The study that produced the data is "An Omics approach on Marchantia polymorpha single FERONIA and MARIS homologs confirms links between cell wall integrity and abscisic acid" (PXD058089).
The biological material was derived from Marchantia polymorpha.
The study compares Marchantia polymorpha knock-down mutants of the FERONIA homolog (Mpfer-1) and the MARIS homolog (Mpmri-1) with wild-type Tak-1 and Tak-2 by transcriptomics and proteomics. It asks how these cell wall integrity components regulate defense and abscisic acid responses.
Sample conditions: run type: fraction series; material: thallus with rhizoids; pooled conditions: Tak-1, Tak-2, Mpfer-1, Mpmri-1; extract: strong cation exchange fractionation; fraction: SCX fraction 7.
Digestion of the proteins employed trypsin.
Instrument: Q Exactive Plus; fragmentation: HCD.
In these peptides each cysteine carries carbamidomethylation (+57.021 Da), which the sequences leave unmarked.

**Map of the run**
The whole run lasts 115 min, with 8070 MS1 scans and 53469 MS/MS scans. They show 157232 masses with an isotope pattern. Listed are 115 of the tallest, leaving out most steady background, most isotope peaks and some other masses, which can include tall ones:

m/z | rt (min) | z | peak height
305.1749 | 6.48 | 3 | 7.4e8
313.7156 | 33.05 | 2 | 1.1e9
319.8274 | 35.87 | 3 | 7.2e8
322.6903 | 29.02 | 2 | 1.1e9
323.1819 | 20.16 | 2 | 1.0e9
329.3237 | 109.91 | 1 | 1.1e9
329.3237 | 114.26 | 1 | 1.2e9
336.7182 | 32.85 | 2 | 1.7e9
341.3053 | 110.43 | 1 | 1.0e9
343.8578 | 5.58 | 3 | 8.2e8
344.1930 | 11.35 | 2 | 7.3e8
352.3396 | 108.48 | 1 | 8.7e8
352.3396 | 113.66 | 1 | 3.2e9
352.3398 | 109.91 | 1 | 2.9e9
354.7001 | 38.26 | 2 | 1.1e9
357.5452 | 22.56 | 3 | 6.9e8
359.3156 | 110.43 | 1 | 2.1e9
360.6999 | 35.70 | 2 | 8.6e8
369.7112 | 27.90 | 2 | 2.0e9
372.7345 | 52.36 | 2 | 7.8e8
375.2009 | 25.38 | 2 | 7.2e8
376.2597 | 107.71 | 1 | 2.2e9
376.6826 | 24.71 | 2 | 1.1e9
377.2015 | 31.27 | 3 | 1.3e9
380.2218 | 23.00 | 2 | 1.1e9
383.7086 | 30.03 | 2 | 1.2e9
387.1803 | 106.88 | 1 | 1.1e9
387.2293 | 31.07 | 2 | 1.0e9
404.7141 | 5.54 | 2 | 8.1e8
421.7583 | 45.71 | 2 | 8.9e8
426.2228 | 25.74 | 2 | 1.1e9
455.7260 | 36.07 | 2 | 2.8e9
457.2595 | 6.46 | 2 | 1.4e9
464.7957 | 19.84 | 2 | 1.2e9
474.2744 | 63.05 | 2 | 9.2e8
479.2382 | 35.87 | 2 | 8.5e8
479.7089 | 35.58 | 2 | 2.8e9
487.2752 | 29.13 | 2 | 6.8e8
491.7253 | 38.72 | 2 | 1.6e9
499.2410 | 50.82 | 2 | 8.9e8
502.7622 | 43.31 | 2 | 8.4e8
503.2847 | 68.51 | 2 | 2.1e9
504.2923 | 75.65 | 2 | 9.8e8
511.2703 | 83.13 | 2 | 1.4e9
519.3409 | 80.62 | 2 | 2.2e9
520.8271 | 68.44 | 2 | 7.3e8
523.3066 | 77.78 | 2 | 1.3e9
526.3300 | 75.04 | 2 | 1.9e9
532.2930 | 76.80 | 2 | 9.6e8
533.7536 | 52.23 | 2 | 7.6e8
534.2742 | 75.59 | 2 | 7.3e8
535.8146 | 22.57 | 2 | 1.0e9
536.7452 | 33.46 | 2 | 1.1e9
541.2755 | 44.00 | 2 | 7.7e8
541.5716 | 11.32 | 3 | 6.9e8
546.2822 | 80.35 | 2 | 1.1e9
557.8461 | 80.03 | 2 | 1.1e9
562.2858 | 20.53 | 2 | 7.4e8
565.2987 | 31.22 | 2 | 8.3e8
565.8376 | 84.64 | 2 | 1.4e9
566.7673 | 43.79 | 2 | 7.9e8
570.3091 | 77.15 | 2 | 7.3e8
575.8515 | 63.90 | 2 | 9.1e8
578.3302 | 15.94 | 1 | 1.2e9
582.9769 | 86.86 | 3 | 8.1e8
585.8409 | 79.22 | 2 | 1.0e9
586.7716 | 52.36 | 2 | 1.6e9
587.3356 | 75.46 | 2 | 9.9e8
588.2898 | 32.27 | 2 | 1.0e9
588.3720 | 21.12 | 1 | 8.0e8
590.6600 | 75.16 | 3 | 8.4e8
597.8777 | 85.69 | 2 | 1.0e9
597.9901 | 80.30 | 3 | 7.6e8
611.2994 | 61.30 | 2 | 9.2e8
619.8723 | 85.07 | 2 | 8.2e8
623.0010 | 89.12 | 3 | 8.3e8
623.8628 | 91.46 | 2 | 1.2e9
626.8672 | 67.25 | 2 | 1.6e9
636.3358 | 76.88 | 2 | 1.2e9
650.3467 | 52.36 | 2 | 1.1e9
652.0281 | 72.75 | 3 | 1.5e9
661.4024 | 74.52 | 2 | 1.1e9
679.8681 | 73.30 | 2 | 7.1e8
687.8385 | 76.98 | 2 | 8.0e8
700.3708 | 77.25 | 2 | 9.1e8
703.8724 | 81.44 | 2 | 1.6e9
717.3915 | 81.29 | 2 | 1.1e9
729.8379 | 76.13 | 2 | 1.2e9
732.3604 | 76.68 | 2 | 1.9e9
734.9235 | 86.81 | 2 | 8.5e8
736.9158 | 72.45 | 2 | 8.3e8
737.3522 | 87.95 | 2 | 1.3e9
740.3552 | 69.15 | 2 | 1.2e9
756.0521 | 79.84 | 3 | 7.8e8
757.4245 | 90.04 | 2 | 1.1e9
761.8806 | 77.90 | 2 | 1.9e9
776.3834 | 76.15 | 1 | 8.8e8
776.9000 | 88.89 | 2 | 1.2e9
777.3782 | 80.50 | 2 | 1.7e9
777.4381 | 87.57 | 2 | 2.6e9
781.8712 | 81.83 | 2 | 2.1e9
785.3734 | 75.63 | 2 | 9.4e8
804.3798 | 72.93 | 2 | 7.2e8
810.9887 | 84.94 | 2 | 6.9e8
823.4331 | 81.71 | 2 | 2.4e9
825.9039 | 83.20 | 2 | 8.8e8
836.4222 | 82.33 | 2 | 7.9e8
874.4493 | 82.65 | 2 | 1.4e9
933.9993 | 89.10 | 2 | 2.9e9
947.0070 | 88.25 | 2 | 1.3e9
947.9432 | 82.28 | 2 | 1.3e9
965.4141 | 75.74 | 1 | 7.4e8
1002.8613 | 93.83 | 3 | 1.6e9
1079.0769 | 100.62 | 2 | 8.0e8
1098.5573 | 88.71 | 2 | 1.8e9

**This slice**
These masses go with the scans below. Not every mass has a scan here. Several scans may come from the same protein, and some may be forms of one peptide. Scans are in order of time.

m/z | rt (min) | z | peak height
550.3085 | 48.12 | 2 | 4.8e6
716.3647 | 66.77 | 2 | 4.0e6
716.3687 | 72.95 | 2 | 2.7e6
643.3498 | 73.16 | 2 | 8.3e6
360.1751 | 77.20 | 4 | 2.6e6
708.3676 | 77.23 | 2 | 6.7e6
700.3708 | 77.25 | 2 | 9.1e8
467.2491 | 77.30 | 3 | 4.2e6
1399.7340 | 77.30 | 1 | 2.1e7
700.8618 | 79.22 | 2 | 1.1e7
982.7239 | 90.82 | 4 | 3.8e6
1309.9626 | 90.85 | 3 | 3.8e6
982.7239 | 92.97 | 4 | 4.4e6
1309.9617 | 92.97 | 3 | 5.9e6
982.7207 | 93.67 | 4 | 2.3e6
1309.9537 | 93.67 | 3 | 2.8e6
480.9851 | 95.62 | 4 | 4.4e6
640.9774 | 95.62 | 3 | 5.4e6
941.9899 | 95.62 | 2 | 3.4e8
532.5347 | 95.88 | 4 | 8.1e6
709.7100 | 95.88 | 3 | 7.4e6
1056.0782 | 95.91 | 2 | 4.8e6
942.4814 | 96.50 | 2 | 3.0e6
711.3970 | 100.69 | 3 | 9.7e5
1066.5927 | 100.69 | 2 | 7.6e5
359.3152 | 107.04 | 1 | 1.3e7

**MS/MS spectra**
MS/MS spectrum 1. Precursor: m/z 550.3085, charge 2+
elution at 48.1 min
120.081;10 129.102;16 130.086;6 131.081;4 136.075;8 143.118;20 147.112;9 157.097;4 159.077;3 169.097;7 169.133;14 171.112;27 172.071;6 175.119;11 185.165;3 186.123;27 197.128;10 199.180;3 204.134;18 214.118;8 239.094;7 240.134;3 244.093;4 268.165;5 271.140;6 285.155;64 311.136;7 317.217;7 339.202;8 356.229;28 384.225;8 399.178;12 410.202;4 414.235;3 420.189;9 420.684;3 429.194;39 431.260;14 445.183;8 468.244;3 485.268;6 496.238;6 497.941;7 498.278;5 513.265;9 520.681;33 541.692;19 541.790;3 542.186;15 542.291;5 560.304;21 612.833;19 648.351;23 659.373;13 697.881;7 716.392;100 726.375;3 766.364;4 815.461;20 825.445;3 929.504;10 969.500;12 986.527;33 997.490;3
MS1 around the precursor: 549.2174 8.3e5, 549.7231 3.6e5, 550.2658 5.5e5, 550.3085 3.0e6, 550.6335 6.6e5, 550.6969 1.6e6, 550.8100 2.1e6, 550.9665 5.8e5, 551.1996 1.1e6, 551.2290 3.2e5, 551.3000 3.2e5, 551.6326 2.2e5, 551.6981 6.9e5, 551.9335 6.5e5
Putative peptide: IGNVGVENIGK [almost certain]
Assigned peaks: 147.112: y1 +K, 204.134: y2 +G, 317.217: y3 +I, 431.260: y4 +N, 560.304: y5 +E, 659.373: y6 +V, 716.392: y7 +G, 815.461: y8 +V, 929.504: y9 +N, 986.527: y10 +G, 171.112: b2 +IG, 285.155: b3 +N, 384.225: b4 +V, 129.102: y1-H2O, 130.086: y1-NH3, 186.123: y2-H2O, 414.235: y4-NH3, 542.291: y5-H2O, 969.500: y10-NH3, 143.118: a2, 356.229: a4, 541.790: parent-NH3^2+, 157.097: int(VG), 172.071: int(GN), 214.118: int(NV), 244.093: int(EN), 271.140: int(GNV)

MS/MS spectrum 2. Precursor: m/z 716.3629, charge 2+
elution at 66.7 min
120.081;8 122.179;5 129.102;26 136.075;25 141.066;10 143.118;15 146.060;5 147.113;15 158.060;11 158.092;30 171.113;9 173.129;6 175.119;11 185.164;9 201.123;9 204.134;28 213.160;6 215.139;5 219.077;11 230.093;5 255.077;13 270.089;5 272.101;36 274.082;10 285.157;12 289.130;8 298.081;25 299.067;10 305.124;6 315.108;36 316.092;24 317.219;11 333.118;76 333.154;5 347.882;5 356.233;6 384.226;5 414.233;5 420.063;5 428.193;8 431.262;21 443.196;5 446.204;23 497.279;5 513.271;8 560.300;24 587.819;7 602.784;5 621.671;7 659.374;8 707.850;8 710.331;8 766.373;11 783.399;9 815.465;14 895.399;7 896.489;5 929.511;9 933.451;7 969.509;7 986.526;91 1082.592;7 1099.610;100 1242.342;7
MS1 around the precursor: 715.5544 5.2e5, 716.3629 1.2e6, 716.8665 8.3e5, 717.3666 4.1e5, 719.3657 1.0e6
Compared with scan 1, this peptide measures about 332.11 Da heavier. Recurring here: that scan's y2, y3, y4, y5, y6, y8, y9 and y10.
Putative peptide: NW(diox)IGNVGVENIGK [highly likely]
Assigned peaks: 147.113: y1 +K, 204.134: y2 +G, 317.219: y3 +I, 431.262: y4 +N, 560.300: y5 +E, 659.374: y6 +V, 815.465: y8 +VG, 929.511: y9 +N, 986.526: y10 +G, 1099.610: y11 +I, 333.118: b2 +NW(diox), 446.204: b3 +I, 129.102: y1-H2O, 414.233: y4-NH3, 969.509: y10-NH3, 1082.592: y11-NH3, 315.108: b2-H2O, 316.092: b2-NH3, 428.193: b3-H2O, 305.124: a2, 707.850: parent-NH3^2+, 143.118: int(IG-CO), 171.113: int(IG), 285.157: int(IGN), 384.226: int(IGNV)

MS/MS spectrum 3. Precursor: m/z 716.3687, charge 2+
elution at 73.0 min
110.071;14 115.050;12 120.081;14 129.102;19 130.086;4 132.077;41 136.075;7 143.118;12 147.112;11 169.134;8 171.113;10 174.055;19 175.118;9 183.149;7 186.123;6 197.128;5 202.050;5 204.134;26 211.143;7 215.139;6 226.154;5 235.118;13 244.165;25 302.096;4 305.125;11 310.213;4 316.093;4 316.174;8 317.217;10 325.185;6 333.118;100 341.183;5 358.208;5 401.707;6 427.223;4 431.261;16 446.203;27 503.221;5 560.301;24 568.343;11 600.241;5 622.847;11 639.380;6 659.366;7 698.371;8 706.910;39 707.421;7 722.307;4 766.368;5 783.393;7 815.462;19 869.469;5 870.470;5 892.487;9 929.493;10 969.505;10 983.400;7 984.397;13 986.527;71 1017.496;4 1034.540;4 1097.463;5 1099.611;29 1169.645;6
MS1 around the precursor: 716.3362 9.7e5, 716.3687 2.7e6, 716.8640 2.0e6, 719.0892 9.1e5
Same precursor as scan 2, but 6 min later. Shared peaks include that scan's y3, y4, y5, y6, y8, y9, y10 and y11.
Putative peptide: NW(diox)IGNVGVENIGK [highly likely]
Assigned peaks: 147.112: y1 +K, 204.134: y2 +G, 317.217: y3 +I, 431.261: y4 +N, 560.301: y5 +E, 659.366: y6 +V, 815.462: y8 +VG, 929.493: y9 +N, 986.527: y10 +G, 1099.611: y11 +I, 333.118: b2 +NW(diox), 446.203: b3 +I, 503.221: b4 +G, 129.102: y1-H2O, 130.086: y1-NH3, 186.123: y2-H2O, 698.371: y7-H2O, 969.505: y10-NH3, 316.093: b2-NH3, 600.241: b5-NH3, 305.125: a2, 143.118: int(IG-CO), 171.113: int(IG)

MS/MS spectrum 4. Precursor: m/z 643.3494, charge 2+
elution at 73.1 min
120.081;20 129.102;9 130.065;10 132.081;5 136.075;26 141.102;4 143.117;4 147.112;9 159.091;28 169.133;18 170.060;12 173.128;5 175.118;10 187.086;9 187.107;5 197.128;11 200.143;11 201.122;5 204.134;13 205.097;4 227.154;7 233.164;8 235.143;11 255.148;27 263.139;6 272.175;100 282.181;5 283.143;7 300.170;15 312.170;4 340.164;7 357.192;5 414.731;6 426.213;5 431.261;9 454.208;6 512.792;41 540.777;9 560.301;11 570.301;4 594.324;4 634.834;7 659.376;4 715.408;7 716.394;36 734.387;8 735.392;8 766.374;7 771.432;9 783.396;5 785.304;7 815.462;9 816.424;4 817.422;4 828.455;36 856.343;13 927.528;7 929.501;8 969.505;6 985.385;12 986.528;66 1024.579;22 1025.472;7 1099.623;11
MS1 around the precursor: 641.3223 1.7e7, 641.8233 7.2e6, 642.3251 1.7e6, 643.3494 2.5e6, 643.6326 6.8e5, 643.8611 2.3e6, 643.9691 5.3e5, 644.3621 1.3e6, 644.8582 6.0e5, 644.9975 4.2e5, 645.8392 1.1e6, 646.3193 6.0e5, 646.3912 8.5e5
Compared with scan 1, this peptide measures about 186.08 Da heavier. The peaks in common include that scan's y2, y4, y5, y6, y7, y8, y9 and y10. Moved by the same mass: scan 1's b2 to 357.192 (b3 here), b4 to 570.301 (b5 here).
Putative peptide: WIGNVGVENIGK [almost certain]
Assigned peaks: 147.112: y1 +K, 204.134: y2 +G, 431.261: y4 +NI, 560.301: y5 +E, 659.376: y6 +V, 716.394: y7 +G, 815.462: y8 +V, 929.501: y9 +N, 986.528: y10 +G, 1099.623: y11 +I, 300.170: b2 +WI, 357.192: b3 +G, 570.301: b5 +NV, 129.102: y1-H2O, 187.107: y2-NH3, 969.505: y10-NH3, 454.208: b4-NH3, 272.175: a2, 634.834: parent-NH3^2+, 159.091: imm. W

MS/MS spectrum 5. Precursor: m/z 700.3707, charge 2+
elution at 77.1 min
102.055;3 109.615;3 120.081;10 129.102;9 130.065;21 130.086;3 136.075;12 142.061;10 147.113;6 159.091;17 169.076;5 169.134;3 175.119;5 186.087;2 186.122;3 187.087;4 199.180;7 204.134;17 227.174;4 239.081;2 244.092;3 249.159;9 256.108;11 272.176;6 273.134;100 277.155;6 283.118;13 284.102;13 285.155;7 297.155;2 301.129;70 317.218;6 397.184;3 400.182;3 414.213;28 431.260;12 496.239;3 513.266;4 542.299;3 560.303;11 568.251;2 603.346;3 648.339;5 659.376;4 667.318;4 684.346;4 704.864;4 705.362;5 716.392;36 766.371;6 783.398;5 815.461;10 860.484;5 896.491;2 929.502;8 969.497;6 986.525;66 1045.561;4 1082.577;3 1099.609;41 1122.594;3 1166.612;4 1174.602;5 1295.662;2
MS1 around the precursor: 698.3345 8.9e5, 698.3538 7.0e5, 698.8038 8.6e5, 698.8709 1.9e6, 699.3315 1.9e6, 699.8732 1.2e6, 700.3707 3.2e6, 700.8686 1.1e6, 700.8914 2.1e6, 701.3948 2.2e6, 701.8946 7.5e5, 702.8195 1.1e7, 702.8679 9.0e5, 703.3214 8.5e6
Compared with scan 2, this peptide measures about 31.98 Da lighter. The peaks in common include scan 2's y3, y4, y5, y6, y8, y9, y10 and y11. Moved by the same mass: scan 2's b2 to 301.129, b3 to 414.213.
Putative peptide: NWIGNVGVENIGK [almost certain]
Assigned peaks: 147.113: y1 +K, 204.134: y2 +G, 317.218: y3 +I, 431.260: y4 +N, 560.303: y5 +E, 659.376: y6 +V, 716.392: y7 +G, 815.461: y8 +V, 929.502: y9 +N, 986.525: y10 +G, 1099.609: y11 +I, 301.129: b2 +NW, 414.213: b3 +I, 684.346: b6 +GNV, 129.102: y1-H2O, 130.086: y1-NH3, 186.122: y2-H2O, 1082.577: y11-NH3, 283.118: b2-H2O, 284.102: b2-NH3, 397.184: b3-NH3, 568.251: b5-NH3, 667.318: b6-NH3, 273.134: a2, 244.092: int(EN), 285.155: int(IGN), 400.182: int(GVEN), 102.055: imm. E, 159.091: imm. W

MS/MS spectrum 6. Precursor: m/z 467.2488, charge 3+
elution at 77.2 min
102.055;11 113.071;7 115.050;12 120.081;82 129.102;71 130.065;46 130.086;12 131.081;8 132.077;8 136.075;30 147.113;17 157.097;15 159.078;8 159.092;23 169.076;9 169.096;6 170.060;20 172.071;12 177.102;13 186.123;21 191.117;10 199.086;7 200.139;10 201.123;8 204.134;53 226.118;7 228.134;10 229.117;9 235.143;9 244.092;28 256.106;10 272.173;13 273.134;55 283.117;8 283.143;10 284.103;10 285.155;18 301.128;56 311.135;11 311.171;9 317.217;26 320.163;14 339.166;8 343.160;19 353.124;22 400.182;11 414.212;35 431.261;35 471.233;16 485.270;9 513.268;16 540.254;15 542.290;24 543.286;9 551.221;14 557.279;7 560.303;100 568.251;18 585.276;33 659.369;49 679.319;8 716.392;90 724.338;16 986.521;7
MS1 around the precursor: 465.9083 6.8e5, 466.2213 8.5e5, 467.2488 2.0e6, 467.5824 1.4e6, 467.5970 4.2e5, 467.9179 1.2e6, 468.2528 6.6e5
The same neutral mass as scan 5, in a different charge state and at about the same time. Shared peaks include scan 5's y1, y2, y3, y4, y5, y6, y7 and y10.
Putative peptide: NWIGNVGVENIGK [almost certain]
Assigned peaks: 147.113: y1 +K, 204.134: y2 +G, 317.217: y3 +I, 431.261: y4 +N, 560.303: y5 +E, 659.369: y6 +V, 716.392: y7 +G, 986.521: y10 +GNV, 301.128: b2 +NW, 414.212: b3 +I, 471.233: b4 +G, 585.276: b5 +N, 129.102: y1-H2O, 130.086: y1-NH3, 186.123: y2-H2O, 542.290: y5-H2O, 283.117: b2-H2O, 284.103: b2-NH3, 568.251: b5-NH3, 724.338: b7-NH3, 273.134: a2, 557.279: a5, 157.097: int(VG), 172.071: int(GN), 200.139: int(NI-CO), 201.123: int(VE-CO), 228.134: int(NI), 229.117: int(VE), 244.092: int(EN), 285.155: int(IGN), 343.160: int(VEN), 400.182: int(GVEN), 102.055: imm. E, 159.092: imm. W

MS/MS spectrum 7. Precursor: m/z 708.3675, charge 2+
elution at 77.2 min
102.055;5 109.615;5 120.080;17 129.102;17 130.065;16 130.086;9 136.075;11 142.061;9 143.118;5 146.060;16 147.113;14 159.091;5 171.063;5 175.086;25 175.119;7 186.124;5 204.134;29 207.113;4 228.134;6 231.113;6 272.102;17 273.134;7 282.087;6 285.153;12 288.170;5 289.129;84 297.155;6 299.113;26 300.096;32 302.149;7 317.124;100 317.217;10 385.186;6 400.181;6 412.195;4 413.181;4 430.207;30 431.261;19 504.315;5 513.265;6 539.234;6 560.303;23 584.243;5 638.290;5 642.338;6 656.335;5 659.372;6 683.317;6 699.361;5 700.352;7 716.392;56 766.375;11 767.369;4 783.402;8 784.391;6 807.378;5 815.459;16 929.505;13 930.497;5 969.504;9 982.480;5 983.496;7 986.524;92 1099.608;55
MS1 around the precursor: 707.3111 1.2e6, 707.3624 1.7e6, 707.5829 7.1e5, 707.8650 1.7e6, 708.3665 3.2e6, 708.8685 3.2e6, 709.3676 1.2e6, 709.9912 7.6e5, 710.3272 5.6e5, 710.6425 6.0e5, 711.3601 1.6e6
Relative to scan 5, the neutral mass is about 15.99 Da heavier. The peaks in common include scan 5's y4, y5, y6, y7, y8, y9, y10 and y11. Moved by the same mass: that scan's b2 to 317.124, b3 to 430.207.
Putative peptide: NW(ox)IGNVGVENIGK [more likely than not]
Assigned peaks: 147.113: y1 +K, 204.134: y2 +G, 317.217: y3 +I, 431.261: y4 +N, 560.303: y5 +E, 659.372: y6 +V, 716.392: y7 +G, 815.459: y8 +V, 929.505: y9 +N, 986.524: y10 +G, 1099.608: y11 +I, 317.124: b2 +NW(ox), 430.207: b3 +I, 129.102: y1-H2O, 130.086: y1-NH3, 186.124: y2-H2O, 642.338: y6-NH3, 969.504: y10-NH3, 299.113: b2-H2O, 300.096: b2-NH3, 412.195: b3-H2O, 413.181: b3-NH3, 584.243: b5-NH3, 683.317: b6-NH3, 289.129: a2, 699.361: parent-H2O^2+, 228.134: int(NI), 285.153: int(IGN), 400.181: int(GVEN), 102.055: imm. E, 159.091: imm. W

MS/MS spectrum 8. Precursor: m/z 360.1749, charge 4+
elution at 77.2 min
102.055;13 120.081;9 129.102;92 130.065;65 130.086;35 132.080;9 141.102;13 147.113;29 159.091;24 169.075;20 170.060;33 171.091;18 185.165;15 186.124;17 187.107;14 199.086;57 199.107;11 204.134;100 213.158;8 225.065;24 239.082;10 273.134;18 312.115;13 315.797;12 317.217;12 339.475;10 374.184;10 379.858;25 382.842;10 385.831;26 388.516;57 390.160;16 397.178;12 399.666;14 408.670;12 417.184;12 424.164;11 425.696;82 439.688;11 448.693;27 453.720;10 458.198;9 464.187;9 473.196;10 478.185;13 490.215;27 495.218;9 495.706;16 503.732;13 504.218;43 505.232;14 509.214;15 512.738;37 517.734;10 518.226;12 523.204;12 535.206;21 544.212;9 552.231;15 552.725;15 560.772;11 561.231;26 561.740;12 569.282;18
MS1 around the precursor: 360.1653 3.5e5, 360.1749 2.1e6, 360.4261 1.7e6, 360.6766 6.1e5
Putative peptide: NWIGNVGVENIGK, carrying a calcium ion in place of two protons (+37.947 Da) at an undetermined site [about even]
Assigned peaks: 147.113: y1 +K, 204.134: y2 +G, 317.217: y3 +I, 512.738: y10^2+, 569.282: y11^2+ +I, 129.102: y1-H2O, 130.086: y1-NH3, 186.124: y2-H2O, 187.107: y2-NH3, 503.732: y10-H2O^2+, 560.772: y11-NH3^2+, 273.134: a2, 159.091: imm. W

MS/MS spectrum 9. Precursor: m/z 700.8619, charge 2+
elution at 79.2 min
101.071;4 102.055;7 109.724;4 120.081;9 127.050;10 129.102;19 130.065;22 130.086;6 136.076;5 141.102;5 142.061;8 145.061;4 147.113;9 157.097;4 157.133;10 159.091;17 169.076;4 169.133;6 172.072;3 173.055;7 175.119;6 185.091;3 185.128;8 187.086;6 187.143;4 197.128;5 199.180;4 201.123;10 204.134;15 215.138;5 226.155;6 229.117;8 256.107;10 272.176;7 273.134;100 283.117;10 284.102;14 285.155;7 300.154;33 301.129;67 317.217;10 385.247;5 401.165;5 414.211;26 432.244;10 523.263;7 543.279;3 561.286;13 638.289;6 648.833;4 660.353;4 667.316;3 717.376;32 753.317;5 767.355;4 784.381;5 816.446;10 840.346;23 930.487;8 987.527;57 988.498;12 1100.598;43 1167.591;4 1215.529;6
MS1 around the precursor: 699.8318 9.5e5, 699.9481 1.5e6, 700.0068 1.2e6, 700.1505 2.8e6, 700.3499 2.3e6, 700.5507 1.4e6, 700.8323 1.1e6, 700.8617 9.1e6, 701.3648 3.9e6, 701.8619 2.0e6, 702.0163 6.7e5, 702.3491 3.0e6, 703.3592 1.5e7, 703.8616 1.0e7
Compared with scan 5, this peptide measures about 0.98 Da heavier. Recurring here: scan 5's b2, b3, y1, y2 and y3. Shifted by that mass: scan 5's y4 to 432.244, y5 to 561.286, y6 to 660.353, y7 to 717.376, y8 to 816.446.
Putative peptide: NWIGNVGVEN(deam)IGK [almost certain]
Assigned peaks: 147.113: y1 +K, 204.134: y2 +G, 317.217: y3 +I, 432.244: y4 +N(deam), 561.286: y5 +E, 660.353: y6 +V, 717.376: y7 +G, 816.446: y8 +V, 930.487: y9 +N, 1100.598: y11 +IG, 301.129: b2 +NW, 414.211: b3 +I, 129.102: y1-H2O, 130.086: y1-NH3, 543.279: y5-H2O, 283.117: b2-H2O, 284.102: b2-NH3, 667.316: b6-NH3, 273.134: a2, 157.097: int(VG), 172.072: int(GN), 201.123: int(VE-CO), 229.117: int(VE), 285.155: int(IGN), 401.165: int(GVEN(deam)), 102.055: imm. E, 159.091: imm. W

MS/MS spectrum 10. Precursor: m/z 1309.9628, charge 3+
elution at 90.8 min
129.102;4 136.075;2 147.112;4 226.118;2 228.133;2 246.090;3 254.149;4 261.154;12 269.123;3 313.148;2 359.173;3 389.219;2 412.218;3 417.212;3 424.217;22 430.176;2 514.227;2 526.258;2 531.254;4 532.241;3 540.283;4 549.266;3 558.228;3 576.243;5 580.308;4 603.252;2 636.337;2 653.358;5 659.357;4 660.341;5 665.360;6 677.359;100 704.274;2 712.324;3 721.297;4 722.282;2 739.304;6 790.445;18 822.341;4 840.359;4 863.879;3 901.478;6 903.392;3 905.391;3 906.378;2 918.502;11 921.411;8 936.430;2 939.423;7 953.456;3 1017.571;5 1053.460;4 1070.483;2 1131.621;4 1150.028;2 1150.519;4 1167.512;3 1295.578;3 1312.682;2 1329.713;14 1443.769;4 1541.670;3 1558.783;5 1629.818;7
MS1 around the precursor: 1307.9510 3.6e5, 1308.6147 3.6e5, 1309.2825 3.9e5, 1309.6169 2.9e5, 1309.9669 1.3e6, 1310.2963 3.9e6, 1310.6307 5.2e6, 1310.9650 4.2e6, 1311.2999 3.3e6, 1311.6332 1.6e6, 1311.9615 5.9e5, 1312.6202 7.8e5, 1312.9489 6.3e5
Putative peptide: MGGTTQYTVNNQM(ox)VNATLMNIADNPTNVQLPGVYNK [highly likely]
Assigned peaks: 147.112: y1 +K, 261.154: y2 +N, 424.217: y3 +Y, 580.308: y5 +GV, 677.359: y6 +P, 790.445: y7 +L, 918.502: y8 +Q, 1017.571: y9 +V, 1131.621: y10 +N, 1329.713: y12 +PT, 665.360: y12^2+, 1443.769: y13 +N, 1558.783: y14 +D, 1629.818: y15 +A, 246.090: b3 +MGG, 576.243: b6 +TTQ, 739.304: b7 +Y, 840.359: b8 +T, 939.423: b9 +V, 1053.460: b10 +N, 1167.512: b11 +N, 1541.670: b14 +QM(ox)V, 129.102: y1-H2O, 901.478: y8-NH3, 1312.682: y12-NH3, 430.176: b5-H2O, 558.228: b6-H2O, 721.297: b7-H2O, 722.282: b7-NH3, 822.341: b8-H2O, 921.411: b9-H2O, 228.133: int(NI), 254.149: int(PGV), 313.148: int(NPT), 359.173: int(LMN), 412.218: int(PTNV), 417.212: int(PGVY), 531.254: int(PGVYN), 653.358: int(PTNVQL), 136.075: imm. Y

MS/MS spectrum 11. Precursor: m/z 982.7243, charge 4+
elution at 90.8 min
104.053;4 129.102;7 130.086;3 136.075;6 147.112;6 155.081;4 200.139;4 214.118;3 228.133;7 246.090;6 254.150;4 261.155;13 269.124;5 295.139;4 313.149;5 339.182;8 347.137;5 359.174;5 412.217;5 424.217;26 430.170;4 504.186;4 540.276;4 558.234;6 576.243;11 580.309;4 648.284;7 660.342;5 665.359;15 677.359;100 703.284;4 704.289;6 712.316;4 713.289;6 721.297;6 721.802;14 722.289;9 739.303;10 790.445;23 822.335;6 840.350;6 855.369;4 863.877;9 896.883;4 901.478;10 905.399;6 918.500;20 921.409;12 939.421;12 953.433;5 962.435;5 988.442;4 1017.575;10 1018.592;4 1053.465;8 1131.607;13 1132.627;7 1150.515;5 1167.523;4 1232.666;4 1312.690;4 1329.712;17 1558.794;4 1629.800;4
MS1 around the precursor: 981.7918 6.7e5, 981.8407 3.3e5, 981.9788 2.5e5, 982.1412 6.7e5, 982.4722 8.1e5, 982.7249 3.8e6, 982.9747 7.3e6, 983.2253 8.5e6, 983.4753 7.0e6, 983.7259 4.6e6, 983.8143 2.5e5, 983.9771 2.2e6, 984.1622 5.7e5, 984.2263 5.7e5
The same neutral mass as scan 10, in a different charge state and at about the same time. Shared peaks include scan 10's y7, y8, y9, y10, y12, y12^2+, y14 and y15.
Putative peptide: MGGTTQYTVNNQM(ox)VNATLMNIADNPTNVQLPGVYNK [highly likely]
Assigned peaks: 147.112: y1 +K, 261.155: y2 +N, 424.217: y3 +Y, 580.309: y5 +GV, 677.359: y6 +P, 339.182: y6^2+, 790.445: y7 +L, 918.500: y8 +Q, 1017.575: y9 +V, 1131.607: y10 +N, 1232.666: y11 +T, 1329.712: y12 +P, 665.359: y12^2+, 1558.794: y14 +DN, 1629.800: y15 +A, 246.090: b3 +MGG, 347.137: b4 +T, 576.243: b6 +TQ, 739.303: b7 +Y, 840.350: b8 +T, 939.421: b9 +V, 1053.465: b10 +N, 129.102: y1-H2O, 130.086: y1-NH3, 660.342: y6-NH3, 901.478: y8-NH3, 1312.690: y12-NH3, 430.170: b5-H2O, 558.234: b6-H2O, 721.297: b7-H2O, 722.289: b7-NH3, 822.335: b8-H2O, 921.409: b9-H2O, 155.081: int(PG), 200.139: int(NI-CO), 214.118: int(VN), 228.133: int(NI), 254.150: int(PGV), 295.139: int(NPT-H2O), 313.149: int(NPT), 359.174: int(LMN), 412.217: int(PTNV), 504.186: int(NNQM(ox)), 540.276: int(PTNVQ), 104.053: imm. M, 136.075: imm. Y

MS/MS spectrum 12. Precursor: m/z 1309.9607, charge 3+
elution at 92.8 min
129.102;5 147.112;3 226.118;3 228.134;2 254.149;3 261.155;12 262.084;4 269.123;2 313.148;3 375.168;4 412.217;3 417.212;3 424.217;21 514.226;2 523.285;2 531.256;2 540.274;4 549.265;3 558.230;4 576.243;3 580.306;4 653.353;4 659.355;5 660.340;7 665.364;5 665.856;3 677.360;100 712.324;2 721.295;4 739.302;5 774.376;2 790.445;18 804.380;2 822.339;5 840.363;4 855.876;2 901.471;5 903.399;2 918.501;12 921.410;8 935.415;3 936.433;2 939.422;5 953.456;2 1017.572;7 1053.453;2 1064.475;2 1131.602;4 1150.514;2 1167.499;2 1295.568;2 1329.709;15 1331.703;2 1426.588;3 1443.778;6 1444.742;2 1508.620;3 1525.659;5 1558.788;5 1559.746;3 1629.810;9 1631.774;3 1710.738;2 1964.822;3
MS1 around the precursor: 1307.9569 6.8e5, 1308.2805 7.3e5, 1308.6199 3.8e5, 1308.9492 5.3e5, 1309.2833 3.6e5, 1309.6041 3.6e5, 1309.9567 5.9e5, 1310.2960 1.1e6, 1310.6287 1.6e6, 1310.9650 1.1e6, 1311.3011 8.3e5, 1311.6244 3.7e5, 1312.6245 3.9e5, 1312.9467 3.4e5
Same precursor as scan 10, but 2 min later. A modification may sit on another residue here, which would move the fragments between the two sites. Recurring here: scan 10's y8, y9, y10, y12, y12^2+, y13, y14 and y15.
Putative peptide: MGGTTQYTVNNQMVNATLM(ox)NIADNPTNVQLPGVYNK [almost certain]
Assigned peaks: 147.112: y1 +K, 261.155: y2 +N, 424.217: y3 +Y, 523.285: y4 +V, 580.306: y5 +G, 677.360: y6 +P, 790.445: y7 +L, 918.501: y8 +Q, 1017.572: y9 +V, 1131.602: y10 +N, 1329.709: y12 +PT, 665.364: y12^2+, 1443.778: y13 +N, 1558.788: y14 +D, 1629.810: y15 +A, 576.243: b6, 739.302: b7 +Y, 840.363: b8 +T, 939.422: b9 +V, 1053.453: b10 +N, 1167.499: b11 +N, 1295.568: b12 +Q, 1426.588: b13 +M, 1525.659: b14 +V, 1710.738: b16 +NA, 129.102: y1-H2O, 660.340: y6-NH3, 901.471: y8-NH3, 558.230: b6-H2O, 721.295: b7-H2O, 822.339: b8-H2O, 921.410: b9-H2O, 228.134: int(NI), 254.149: int(PGV), 262.084: int(M(ox)N), 313.148: int(NPT), 375.168: int(LM(ox)N), 412.217: int(PTNV), 417.212: int(PGVY), 531.256: int(PGVYN), 540.274: int(PTNVQ)

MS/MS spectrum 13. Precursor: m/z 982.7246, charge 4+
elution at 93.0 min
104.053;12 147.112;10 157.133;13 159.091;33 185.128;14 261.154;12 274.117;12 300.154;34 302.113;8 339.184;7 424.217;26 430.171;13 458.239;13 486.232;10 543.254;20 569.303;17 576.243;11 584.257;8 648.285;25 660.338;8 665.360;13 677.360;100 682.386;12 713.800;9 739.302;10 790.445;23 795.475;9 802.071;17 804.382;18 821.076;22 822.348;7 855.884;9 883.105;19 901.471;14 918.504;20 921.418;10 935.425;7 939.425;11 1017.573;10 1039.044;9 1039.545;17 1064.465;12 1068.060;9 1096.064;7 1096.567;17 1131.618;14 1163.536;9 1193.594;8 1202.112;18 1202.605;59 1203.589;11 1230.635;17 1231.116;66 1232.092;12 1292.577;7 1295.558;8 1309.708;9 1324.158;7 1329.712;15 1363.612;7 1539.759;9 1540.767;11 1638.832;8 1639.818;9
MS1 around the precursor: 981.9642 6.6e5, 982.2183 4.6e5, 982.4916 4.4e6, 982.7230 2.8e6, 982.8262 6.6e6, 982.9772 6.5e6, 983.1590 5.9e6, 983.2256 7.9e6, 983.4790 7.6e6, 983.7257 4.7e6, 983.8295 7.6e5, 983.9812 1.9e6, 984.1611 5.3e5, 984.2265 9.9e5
The same precursor as scan 11, but 2 min later. A modification may sit on another residue here, which would move the fragments between the two sites. Recurring here: that scan's y6, y6^2+, y7, y8, y9, y10, y12 and y12^2+.
Putative peptide: MGGTTQYTVNNQMVNATLM(ox)NIADNPTNVQLPGVYNK [highly likely]
Assigned peaks: 147.112: y1 +K, 261.154: y2 +N, 424.217: y3 +Y, 677.360: y6 +PGV, 339.184: y6^2+, 790.445: y7 +L, 918.504: y8 +Q, 1017.573: y9 +V, 1131.618: y10 +N, 1329.712: y12 +PT, 665.360: y12^2+, 1202.112: y22^2+, 576.243: b6, 739.302: b7 +Y, 939.425: b9 +TV, 1295.558: b12 +NNQ, 660.338: y6-NH3, 901.471: y8-NH3, 1540.767: y14-H2O, 1193.594: y22-NH3^2+, 430.171: b5-H2O, 822.348: b8-H2O, 921.418: b9-H2O, 104.053: imm. M
Likely co-fragmented peptide: ALDWGPDGGPDLIVDDGGDATLLIHEGVK (3+, m/z 982.49): 185.128: b2, 300.154: b3, 486.232: b4, 543.254: b5, 569.303: y5, 682.386: y6, 795.475: y7, 1309.708: y13, 1539.759: y15, 1638.832: y16

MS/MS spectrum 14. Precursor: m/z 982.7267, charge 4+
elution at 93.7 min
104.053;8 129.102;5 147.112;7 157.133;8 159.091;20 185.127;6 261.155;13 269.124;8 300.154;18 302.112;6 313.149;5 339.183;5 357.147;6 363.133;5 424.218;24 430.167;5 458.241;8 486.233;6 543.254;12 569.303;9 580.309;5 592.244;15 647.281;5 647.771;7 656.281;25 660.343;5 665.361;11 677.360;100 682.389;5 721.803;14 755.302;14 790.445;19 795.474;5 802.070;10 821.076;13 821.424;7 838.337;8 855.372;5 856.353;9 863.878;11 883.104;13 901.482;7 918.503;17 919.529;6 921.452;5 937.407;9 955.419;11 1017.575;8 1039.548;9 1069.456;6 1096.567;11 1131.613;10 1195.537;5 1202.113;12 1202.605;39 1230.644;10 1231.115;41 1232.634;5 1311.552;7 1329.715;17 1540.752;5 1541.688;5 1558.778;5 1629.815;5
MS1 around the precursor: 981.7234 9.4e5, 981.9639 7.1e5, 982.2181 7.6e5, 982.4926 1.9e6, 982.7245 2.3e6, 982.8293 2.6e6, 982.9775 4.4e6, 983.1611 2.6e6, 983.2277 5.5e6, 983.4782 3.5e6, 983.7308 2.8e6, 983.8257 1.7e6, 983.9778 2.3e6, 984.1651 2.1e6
Same precursor as scan 13. A modification may sit on another residue here, which would move the fragments between the two sites. The peaks in common include scan 13's y6, y6^2+, y7, y8, y9, y10, y12 and y12^2+.
Putative peptide: M(ox)GGTTQYTVNNQMVNATLMNIADNPTNVQLPGVYNK [almost certain]
Assigned peaks: 147.112: y1 +K, 261.155: y2 +N, 424.218: y3 +Y, 580.309: y5 +GV, 677.360: y6 +P, 339.183: y6^2+, 790.445: y7 +L, 918.503: y8 +Q, 1017.575: y9 +V, 1131.613: y10 +N, 1329.715: y12 +PT, 665.361: y12^2+, 1558.778: y14 +DN, 1629.815: y15 +A, 363.133: b4, 592.244: b6 +TQ, 755.302: b7 +Y, 856.353: b8 +T, 955.419: b9 +V, 1069.456: b10 +N, 1311.552: b12 +NQ, 129.102: y1-H2O, 901.482: y8-NH3, 838.337: b8-H2O, 937.407: b9-H2O, 313.149: int(NPT), 104.053: imm. M
Likely co-fragmented peptide: ALDWGPDGGPDLIVDDGGDATLLIHEGVK (3+, m/z 982.49): 185.127: b2, 300.154: b3, 486.233: b4, 543.254: b5, 569.303: y5, 682.389: y6, 795.474: y7

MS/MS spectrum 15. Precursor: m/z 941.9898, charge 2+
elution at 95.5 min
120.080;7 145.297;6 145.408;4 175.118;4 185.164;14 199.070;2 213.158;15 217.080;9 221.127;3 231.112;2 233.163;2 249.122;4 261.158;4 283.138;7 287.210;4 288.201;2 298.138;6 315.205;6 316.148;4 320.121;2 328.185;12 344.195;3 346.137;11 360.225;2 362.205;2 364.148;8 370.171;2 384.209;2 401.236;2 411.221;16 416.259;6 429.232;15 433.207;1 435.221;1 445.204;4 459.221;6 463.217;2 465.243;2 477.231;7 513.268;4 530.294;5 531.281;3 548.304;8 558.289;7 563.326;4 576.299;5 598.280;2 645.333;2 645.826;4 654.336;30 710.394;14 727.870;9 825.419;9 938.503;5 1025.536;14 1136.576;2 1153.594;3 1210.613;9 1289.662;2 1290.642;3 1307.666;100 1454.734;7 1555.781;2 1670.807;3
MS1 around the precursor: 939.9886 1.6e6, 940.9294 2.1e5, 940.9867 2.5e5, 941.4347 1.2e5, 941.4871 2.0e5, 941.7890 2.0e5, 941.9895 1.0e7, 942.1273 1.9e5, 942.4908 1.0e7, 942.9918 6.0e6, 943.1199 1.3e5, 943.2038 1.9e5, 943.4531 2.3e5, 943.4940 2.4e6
Putative peptide: LVDTFPGQSIDFFGALR [almost certain]
Assigned peaks: 175.118: y1 +R, 288.201: y2 +L, 416.259: y4 +GA, 563.326: y5 +F, 710.394: y6 +F, 825.419: y7 +D, 938.503: y8 +I, 1025.536: y9 +S, 513.268: y9^2+, 1153.594: y10 +Q, 1210.613: y11 +G, 1307.666: y12 +P, 654.336: y12^2+, 1454.734: y13 +F, 727.870: y13^2+, 1555.781: y14 +T, 1670.807: y15 +D, 213.158: b2 +LV, 328.185: b3 +D, 429.232: b4 +T, 576.299: b5 +F, 1136.576: y10-NH3, 1289.662: y12-H2O, 1290.642: y12-NH3, 645.333: y12-H2O^2+, 645.826: y12-NH3^2+, 411.221: b4-H2O, 558.289: b5-H2O, 185.164: a2, 401.236: a4, 548.304: a5, 199.070: int(DT-H2O), 217.080: int(DT), 221.127: int(TF-CO), 231.112: int(TF-H2O), 249.122: int(TF), 283.138: int(PGQ), 298.138: int(VDT-H2O), 316.148: int(VDT), 346.137: int(DTF-H2O), 364.148: int(DTF), 370.171: int(PGQS), 463.217: int(VDTF), 598.280: int(PGQSID), 120.080: imm. F

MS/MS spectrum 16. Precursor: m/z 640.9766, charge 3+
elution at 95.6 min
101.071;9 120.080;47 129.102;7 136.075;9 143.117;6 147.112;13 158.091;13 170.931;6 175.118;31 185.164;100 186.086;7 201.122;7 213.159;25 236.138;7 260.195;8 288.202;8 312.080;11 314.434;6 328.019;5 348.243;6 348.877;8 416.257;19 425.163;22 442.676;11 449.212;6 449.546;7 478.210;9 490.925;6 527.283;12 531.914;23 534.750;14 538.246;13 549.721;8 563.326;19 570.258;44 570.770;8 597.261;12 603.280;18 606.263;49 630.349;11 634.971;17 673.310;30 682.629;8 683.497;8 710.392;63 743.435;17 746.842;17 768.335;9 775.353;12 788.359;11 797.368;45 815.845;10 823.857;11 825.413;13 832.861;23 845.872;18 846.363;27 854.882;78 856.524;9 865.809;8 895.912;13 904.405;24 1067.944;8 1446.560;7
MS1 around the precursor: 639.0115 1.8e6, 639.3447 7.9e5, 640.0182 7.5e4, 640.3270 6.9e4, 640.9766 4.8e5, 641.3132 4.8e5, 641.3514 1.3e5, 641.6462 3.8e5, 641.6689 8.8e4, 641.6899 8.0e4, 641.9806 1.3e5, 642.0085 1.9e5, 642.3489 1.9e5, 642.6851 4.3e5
Putative peptide: unknown

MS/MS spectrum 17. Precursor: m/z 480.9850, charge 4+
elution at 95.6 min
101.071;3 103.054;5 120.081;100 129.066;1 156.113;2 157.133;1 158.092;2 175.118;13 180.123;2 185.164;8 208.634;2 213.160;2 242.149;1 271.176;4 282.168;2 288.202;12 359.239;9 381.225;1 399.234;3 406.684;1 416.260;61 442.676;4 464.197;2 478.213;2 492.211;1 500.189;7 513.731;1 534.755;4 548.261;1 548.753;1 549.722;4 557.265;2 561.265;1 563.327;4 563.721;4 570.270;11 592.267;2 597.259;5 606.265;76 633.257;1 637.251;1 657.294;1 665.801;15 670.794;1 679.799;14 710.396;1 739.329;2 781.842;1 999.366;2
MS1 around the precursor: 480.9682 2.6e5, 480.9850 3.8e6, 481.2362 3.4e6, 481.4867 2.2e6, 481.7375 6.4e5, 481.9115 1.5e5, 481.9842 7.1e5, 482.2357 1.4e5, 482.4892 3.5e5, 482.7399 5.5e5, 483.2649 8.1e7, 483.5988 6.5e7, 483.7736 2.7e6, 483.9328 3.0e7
Putative peptide: LVDTFPGQSIDFFGALR + a calcium ion in place of two protons (+37.947 Da) (site open) [about even]
Assigned peaks: 175.118: y1 +R, 288.202: y2 +L, 359.239: y3 +A, 180.123: y3^2+, 416.260: y4 +G, 208.634: y4^2+, 563.327: y5 +F, 282.168: y5^2+, 710.396: y6 +F, 213.160: b2 +LV, 158.092: y1-NH3, 271.176: y2-NH3, 399.234: y4-NH3, 185.164: a2, 129.066: int(GA), 242.149: int(GAL), 101.071: imm. Q, 120.081: imm. F

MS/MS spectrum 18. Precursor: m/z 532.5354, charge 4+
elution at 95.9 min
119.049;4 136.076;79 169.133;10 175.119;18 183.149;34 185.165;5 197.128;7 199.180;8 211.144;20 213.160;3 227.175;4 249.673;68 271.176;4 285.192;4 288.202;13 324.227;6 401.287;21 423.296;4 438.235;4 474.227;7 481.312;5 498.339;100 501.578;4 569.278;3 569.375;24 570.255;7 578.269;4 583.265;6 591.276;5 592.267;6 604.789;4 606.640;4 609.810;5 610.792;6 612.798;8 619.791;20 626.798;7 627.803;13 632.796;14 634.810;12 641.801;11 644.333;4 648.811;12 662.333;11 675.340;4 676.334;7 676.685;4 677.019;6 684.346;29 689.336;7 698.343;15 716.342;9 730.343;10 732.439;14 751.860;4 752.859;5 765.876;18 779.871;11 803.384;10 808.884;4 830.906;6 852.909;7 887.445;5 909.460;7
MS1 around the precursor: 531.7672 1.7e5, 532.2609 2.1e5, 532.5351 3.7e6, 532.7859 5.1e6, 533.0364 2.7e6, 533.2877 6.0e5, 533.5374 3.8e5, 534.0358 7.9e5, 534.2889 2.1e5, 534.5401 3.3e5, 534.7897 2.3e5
Putative peptide: VPIIVTGNDFSTLYAPLIR plus a calcium ion in place of two protons (+37.947 Da), site not determined [highly likely]
Assigned peaks: 175.119: y1 +R, 288.202: y2 +I, 401.287: y3 +L, 498.339: y4 +P, 249.673: y4^2+, 569.375: y5 +A, 285.192: y5^2+, 732.439: y6 +Y, 752.859: y13^2+, 803.384: y14^2+ +T, 852.909: y15^2+ +V, 909.460: y16^2+ +I, 197.128: b2 +VP, 423.296: b4 +II, 271.176: y2-NH3, 481.312: y4-NH3, 169.133: a2, 183.149: int(PI-CO), 185.165: int(IV-CO), 199.180: int(II-CO), 211.144: int(PI), 213.160: int(IV), 227.175: int(II), 324.227: int(PII), 136.076: imm. Y

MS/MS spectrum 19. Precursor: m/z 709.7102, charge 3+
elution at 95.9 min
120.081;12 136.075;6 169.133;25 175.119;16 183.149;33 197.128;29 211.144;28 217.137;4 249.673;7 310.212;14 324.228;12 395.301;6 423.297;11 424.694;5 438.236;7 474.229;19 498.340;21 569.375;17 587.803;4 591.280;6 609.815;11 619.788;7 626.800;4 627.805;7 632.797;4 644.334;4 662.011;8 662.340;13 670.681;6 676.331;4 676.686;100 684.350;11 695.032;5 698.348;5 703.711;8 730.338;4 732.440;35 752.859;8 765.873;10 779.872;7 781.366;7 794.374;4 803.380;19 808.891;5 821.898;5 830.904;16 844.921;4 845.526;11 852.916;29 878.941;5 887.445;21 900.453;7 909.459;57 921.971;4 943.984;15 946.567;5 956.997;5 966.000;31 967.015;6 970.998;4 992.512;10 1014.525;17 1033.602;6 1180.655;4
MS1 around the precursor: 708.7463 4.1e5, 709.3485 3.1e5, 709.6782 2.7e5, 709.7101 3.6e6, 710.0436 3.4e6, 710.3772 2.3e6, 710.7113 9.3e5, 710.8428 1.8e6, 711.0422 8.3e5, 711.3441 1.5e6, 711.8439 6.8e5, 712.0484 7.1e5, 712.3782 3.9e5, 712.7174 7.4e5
Same neutral mass as scan 18, in a different charge state and at about the same time. Shared peaks include that scan's y4, y4^2+, y5, y6, y13^2+, y14^2+, y15^2+ and y16^2+.
Putative peptide: VPIIVTGNDFSTLYAPLIR with a calcium ion in place of two protons (+37.947 Da); the site is not settled [highly likely]
Assigned peaks: 175.119: y1 +R, 498.340: y4 +PLI, 249.673: y4^2+, 569.375: y5 +A, 732.440: y6 +Y, 845.526: y7 +L, 946.567: y8 +T, 1033.602: y9 +S, 752.859: y13^2+, 803.380: y14^2+ +T, 852.916: y15^2+ +V, 909.459: y16^2+ +I, 966.000: y17^2+ +I, 644.334: y17^3+, 1014.525: y18^2+ +P, 676.686: y18^3+, 197.128: b2 +VP, 310.212: b3 +I, 423.297: b4 +I, 794.374: y14-H2O^2+, 900.453: y16-H2O^2+, 956.997: y17-H2O^2+, 169.133: a2, 395.301: a4, 703.711: parent-H2O^3+, 183.149: int(PI-CO), 211.144: int(PI), 324.228: int(PII), 120.081: imm. F, 136.075: imm. Y

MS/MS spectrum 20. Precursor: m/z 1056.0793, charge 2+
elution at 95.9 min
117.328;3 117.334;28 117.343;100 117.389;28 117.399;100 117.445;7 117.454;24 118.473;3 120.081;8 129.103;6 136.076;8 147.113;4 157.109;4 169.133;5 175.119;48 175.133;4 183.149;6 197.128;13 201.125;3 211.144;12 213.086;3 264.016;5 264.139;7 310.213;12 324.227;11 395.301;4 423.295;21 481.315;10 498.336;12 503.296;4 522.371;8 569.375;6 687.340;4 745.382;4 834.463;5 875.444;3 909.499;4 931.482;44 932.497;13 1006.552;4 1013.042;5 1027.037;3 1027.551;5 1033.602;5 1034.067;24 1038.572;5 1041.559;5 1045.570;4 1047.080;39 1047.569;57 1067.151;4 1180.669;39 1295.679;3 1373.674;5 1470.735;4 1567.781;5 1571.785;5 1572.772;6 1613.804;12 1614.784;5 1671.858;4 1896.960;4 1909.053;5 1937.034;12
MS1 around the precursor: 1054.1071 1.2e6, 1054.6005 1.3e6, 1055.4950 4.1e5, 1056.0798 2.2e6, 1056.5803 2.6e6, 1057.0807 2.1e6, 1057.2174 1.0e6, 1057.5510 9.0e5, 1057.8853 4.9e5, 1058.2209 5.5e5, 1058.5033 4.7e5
Putative peptide: unknown

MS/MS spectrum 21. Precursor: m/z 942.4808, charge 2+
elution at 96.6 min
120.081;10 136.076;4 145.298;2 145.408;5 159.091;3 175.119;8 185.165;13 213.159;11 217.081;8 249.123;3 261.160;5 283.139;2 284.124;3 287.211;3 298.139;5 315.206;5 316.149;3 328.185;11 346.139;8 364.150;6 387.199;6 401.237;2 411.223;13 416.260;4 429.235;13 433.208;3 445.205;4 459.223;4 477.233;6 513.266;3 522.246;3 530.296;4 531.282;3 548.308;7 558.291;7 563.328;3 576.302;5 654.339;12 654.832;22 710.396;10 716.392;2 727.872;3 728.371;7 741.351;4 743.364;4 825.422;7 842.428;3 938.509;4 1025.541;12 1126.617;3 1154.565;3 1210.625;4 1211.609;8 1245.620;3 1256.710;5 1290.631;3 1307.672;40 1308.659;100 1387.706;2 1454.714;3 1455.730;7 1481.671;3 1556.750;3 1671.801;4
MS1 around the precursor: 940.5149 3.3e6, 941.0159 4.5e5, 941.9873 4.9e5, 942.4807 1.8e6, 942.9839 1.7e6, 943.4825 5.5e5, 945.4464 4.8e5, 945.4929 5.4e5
Against scan 15, this peptide measures about 0.98 Da heavier. Shared peaks include scan 15's y1, y4, y5, y6, y7, y8, y9 and y9^2+. Moved by the same mass, divided by the ion's charge: that scan's y11 to 1211.609, y12 to 1308.659, y12^2+ to 654.832, y13 to 1455.730, y13^2+ to 728.371.
Putative peptide: LVDTFPGQ(deam)SIDFFGALR [almost certain]
Assigned peaks: 175.119: y1 +R, 416.260: y4 +GAL, 563.328: y5 +F, 710.396: y6 +F, 825.422: y7 +D, 938.509: y8 +I, 1025.541: y9 +S, 513.266: y9^2+, 1211.609: y11 +GQ(deam), 1308.659: y12 +P, 654.832: y12^2+, 1455.730: y13 +F, 728.371: y13^2+, 1671.801: y15 +DT, 213.159: b2 +LV, 328.185: b3 +D, 429.235: b4 +T, 576.302: b5 +F, 1290.631: y12-H2O, 411.223: b4-H2O, 558.291: b5-H2O, 185.165: a2, 401.237: a4, 548.308: a5, 217.081: int(DT), 249.123: int(TF), 284.124: int(PGQ(deam)), 298.139: int(VDT-H2O), 316.149: int(VDT), 346.139: int(DTF-H2O), 364.150: int(DTF), 120.081: imm. F

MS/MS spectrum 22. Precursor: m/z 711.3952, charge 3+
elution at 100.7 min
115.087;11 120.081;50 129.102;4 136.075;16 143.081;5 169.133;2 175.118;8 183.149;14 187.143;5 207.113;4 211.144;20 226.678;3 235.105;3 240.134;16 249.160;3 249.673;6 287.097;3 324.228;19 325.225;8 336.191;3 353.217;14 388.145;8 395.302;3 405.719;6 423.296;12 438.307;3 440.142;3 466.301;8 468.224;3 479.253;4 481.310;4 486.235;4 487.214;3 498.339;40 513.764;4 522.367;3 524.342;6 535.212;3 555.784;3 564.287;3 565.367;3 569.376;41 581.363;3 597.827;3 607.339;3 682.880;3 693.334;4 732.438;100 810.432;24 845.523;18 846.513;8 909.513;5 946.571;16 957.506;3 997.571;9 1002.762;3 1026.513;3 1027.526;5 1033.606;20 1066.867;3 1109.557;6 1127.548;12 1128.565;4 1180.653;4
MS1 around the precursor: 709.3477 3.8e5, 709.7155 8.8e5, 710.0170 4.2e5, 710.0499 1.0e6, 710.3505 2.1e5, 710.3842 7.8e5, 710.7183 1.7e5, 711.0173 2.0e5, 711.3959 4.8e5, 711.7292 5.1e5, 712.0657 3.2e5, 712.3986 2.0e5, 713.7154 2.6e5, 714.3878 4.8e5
Against scan 18, the neutral mass is about 5.05 Da heavier. The peaks in common include scan 18's y1, y4, y4^2+, y5 and y6.
Putative peptide: (carb)-VPIIVTGNDFSTLYAPLIR [highly likely]
Assigned peaks: 175.118: y1 +R, 498.339: y4 +PLI, 249.673: y4^2+, 569.376: y5 +A, 732.438: y6 +Y, 845.523: y7 +L, 946.571: y8 +T, 1033.606: y9 +S, 143.081: b1 +(carb)-V, 240.134: b2 +P, 353.217: b3 +I, 466.301: b4 +I, 565.367: b5 +V, 481.310: y4-NH3, 115.087: a1, 325.225: a3, 438.307: a4, 183.149: int(PI-CO), 207.113: int(FS-CO), 211.144: int(PI), 235.105: int(FS), 287.097: int(GND), 324.228: int(PII), 388.145: int(TGND), 423.296: int(PIIV), 524.342: int(PIIVT), 581.363: int(PIIVTG), 120.081: imm. F, 136.075: imm. Y

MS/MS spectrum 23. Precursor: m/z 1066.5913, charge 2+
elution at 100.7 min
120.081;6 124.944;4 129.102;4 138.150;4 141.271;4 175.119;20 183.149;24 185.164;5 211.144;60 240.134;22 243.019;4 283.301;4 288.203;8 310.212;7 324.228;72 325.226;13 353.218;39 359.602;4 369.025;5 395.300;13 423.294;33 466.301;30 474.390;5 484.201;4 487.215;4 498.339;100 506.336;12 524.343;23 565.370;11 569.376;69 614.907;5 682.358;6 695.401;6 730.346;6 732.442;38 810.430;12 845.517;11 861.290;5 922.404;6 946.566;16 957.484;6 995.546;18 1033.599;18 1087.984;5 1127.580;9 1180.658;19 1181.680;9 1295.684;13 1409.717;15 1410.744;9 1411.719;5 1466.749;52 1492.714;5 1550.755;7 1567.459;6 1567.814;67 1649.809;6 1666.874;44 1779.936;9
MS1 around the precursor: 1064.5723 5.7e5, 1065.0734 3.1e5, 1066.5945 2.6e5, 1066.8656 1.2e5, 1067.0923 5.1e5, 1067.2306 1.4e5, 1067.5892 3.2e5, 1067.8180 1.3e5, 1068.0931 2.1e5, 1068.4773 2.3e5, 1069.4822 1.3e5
Same neutral mass as scan 22, at another charge and at about the same time. Shared peaks include scan 22's b5, y1, y4, y5, y6, y7, y8 and y9.
Putative peptide: (carb)-VPIIVTGNDFSTLYAPLIR [highly likely]
Assigned peaks: 175.119: y1 +R, 288.203: y2 +I, 498.339: y4 +PL, 569.376: y5 +A, 732.442: y6 +Y, 845.517: y7 +L, 946.566: y8 +T, 1033.599: y9 +S, 1180.658: y10 +F, 1295.684: y11 +D, 1409.717: y12 +N, 1466.749: y13 +G, 1567.814: y14 +T, 1666.874: y15 +V, 1779.936: y16 +I, 995.546: y18^2+ +PI, 240.134: b2 +(carb)-VP, 353.218: b3 +I, 466.301: b4 +I, 565.370: b5 +V, 1550.755: y14-NH3, 325.226: a3, 183.149: int(PI-CO), 211.144: int(PI), 324.228: int(PII), 423.294: int(PIIV), 524.343: int(PIIVT), 120.081: imm. F

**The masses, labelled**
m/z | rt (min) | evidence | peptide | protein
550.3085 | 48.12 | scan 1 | IGNVGVENIGK | Ribulose bisphosphate carboxylase/oxygenase activase, chloroplastic (A0A176WIP6)
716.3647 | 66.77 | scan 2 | NW(diox)IGNVGVENIGK | Ribulose bisphosphate carboxylase/oxygenase activase, chloroplastic (A0A176WIP6)
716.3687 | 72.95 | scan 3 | NW(diox)IGNVGVENIGK | Ribulose bisphosphate carboxylase/oxygenase activase, chloroplastic (A0A176WIP6)
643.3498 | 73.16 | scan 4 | WIGNVGVENIGK | Ribulose bisphosphate carboxylase/oxygenase activase, chloroplastic (A0A176WIP6)
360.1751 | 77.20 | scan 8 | NWIGNVGVENIGK + a calcium ion in place of two protons (+37.947 Da) (site open) (only a guess) | Ribulose bisphosphate carboxylase/oxygenase activase, chloroplastic (A0A176WIP6), if the peptide is right
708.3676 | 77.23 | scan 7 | NW(ox)IGNVGVENIGK (uncertain) | Ribulose bisphosphate carboxylase/oxygenase activase, chloroplastic (A0A176WIP6), if the peptide is right
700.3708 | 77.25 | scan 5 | NWIGNVGVENIGK | Ribulose bisphosphate carboxylase/oxygenase activase, chloroplastic (A0A176WIP6)
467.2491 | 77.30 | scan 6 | NWIGNVGVENIGK | Ribulose bisphosphate carboxylase/oxygenase activase, chloroplastic (A0A176WIP6)
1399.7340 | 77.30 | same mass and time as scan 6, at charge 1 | NWIGNVGVENIGK | Ribulose bisphosphate carboxylase/oxygenase activase, chloroplastic (A0A176WIP6)
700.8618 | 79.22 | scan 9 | NWIGNVGVEN(deam)IGK | Ribulose bisphosphate carboxylase/oxygenase activase, chloroplastic (A0A176WIP6)
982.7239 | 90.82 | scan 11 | MGGTTQYTVNNQM(ox)VNATLMNIADNPTNVQLPGVYNK | Ribulose bisphosphate carboxylase/oxygenase activase, chloroplastic (A0A176WIP6)
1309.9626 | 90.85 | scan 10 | MGGTTQYTVNNQM(ox)VNATLMNIADNPTNVQLPGVYNK | Ribulose bisphosphate carboxylase/oxygenase activase, chloroplastic (A0A176WIP6)
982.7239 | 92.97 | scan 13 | MGGTTQYTVNNQMVNATLM(ox)NIADNPTNVQLPGVYNK | Ribulose bisphosphate carboxylase/oxygenase activase, chloroplastic (A0A176WIP6)
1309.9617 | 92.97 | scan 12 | MGGTTQYTVNNQMVNATLM(ox)NIADNPTNVQLPGVYNK | Ribulose bisphosphate carboxylase/oxygenase activase, chloroplastic (A0A176WIP6)
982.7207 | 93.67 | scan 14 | M(ox)GGTTQYTVNNQMVNATLMNIADNPTNVQLPGVYNK | Ribulose bisphosphate carboxylase/oxygenase activase, chloroplastic (A0A176WIP6)
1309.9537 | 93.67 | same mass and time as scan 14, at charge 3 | M(ox)GGTTQYTVNNQMVNATLMNIADNPTNVQLPGVYNK | Ribulose bisphosphate carboxylase/oxygenase activase, chloroplastic (A0A176WIP6)
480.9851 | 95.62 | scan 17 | LVDTFPGQSIDFFGALR plus a calcium ion in place of two protons (+37.947 Da), site not determined (only a guess) | Ribulose bisphosphate carboxylase/oxygenase activase, chloroplastic (A0A176WIP6), if the peptide is right
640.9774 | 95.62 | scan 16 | unknown | -
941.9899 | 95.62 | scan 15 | LVDTFPGQSIDFFGALR | Ribulose bisphosphate carboxylase/oxygenase activase, chloroplastic (A0A176WIP6)
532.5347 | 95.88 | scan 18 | VPIIVTGNDFSTLYAPLIR + a calcium ion in place of two protons (+37.947 Da) (site open) | Ribulose bisphosphate carboxylase/oxygenase activase, chloroplastic (A0A176WIP6)
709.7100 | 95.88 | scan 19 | VPIIVTGNDFSTLYAPLIR with a calcium ion in place of two protons (+37.947 Da); the site is not settled | Ribulose bisphosphate carboxylase/oxygenase activase, chloroplastic (A0A176WIP6)
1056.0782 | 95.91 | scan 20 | unknown | -
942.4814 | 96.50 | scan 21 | LVDTFPGQ(deam)SIDFFGALR | Ribulose bisphosphate carboxylase/oxygenase activase, chloroplastic (A0A176WIP6)
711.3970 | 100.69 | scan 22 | (carb)-VPIIVTGNDFSTLYAPLIR | Ribulose bisphosphate carboxylase/oxygenase activase, chloroplastic (A0A176WIP6)
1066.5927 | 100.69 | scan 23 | (carb)-VPIIVTGNDFSTLYAPLIR | Ribulose bisphosphate carboxylase/oxygenase activase, chloroplastic (A0A176WIP6)
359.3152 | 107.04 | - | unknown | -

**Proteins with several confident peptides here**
- Scans 1, 2, 3, 4, 5, 6, 9, 10, 11, 12, 13, 14, 15, 18, 19, 21, 22 and 23: 6 peptides of Ribulose bisphosphate carboxylase/oxygenase activase, chloroplastic (AXG93_3242s1460, A0A176WIP6). These scans cover residues 238-273, 279-297, 334-350 and 360-372 of its 479 residues. Scans 7, 8 and 17 may belong here too.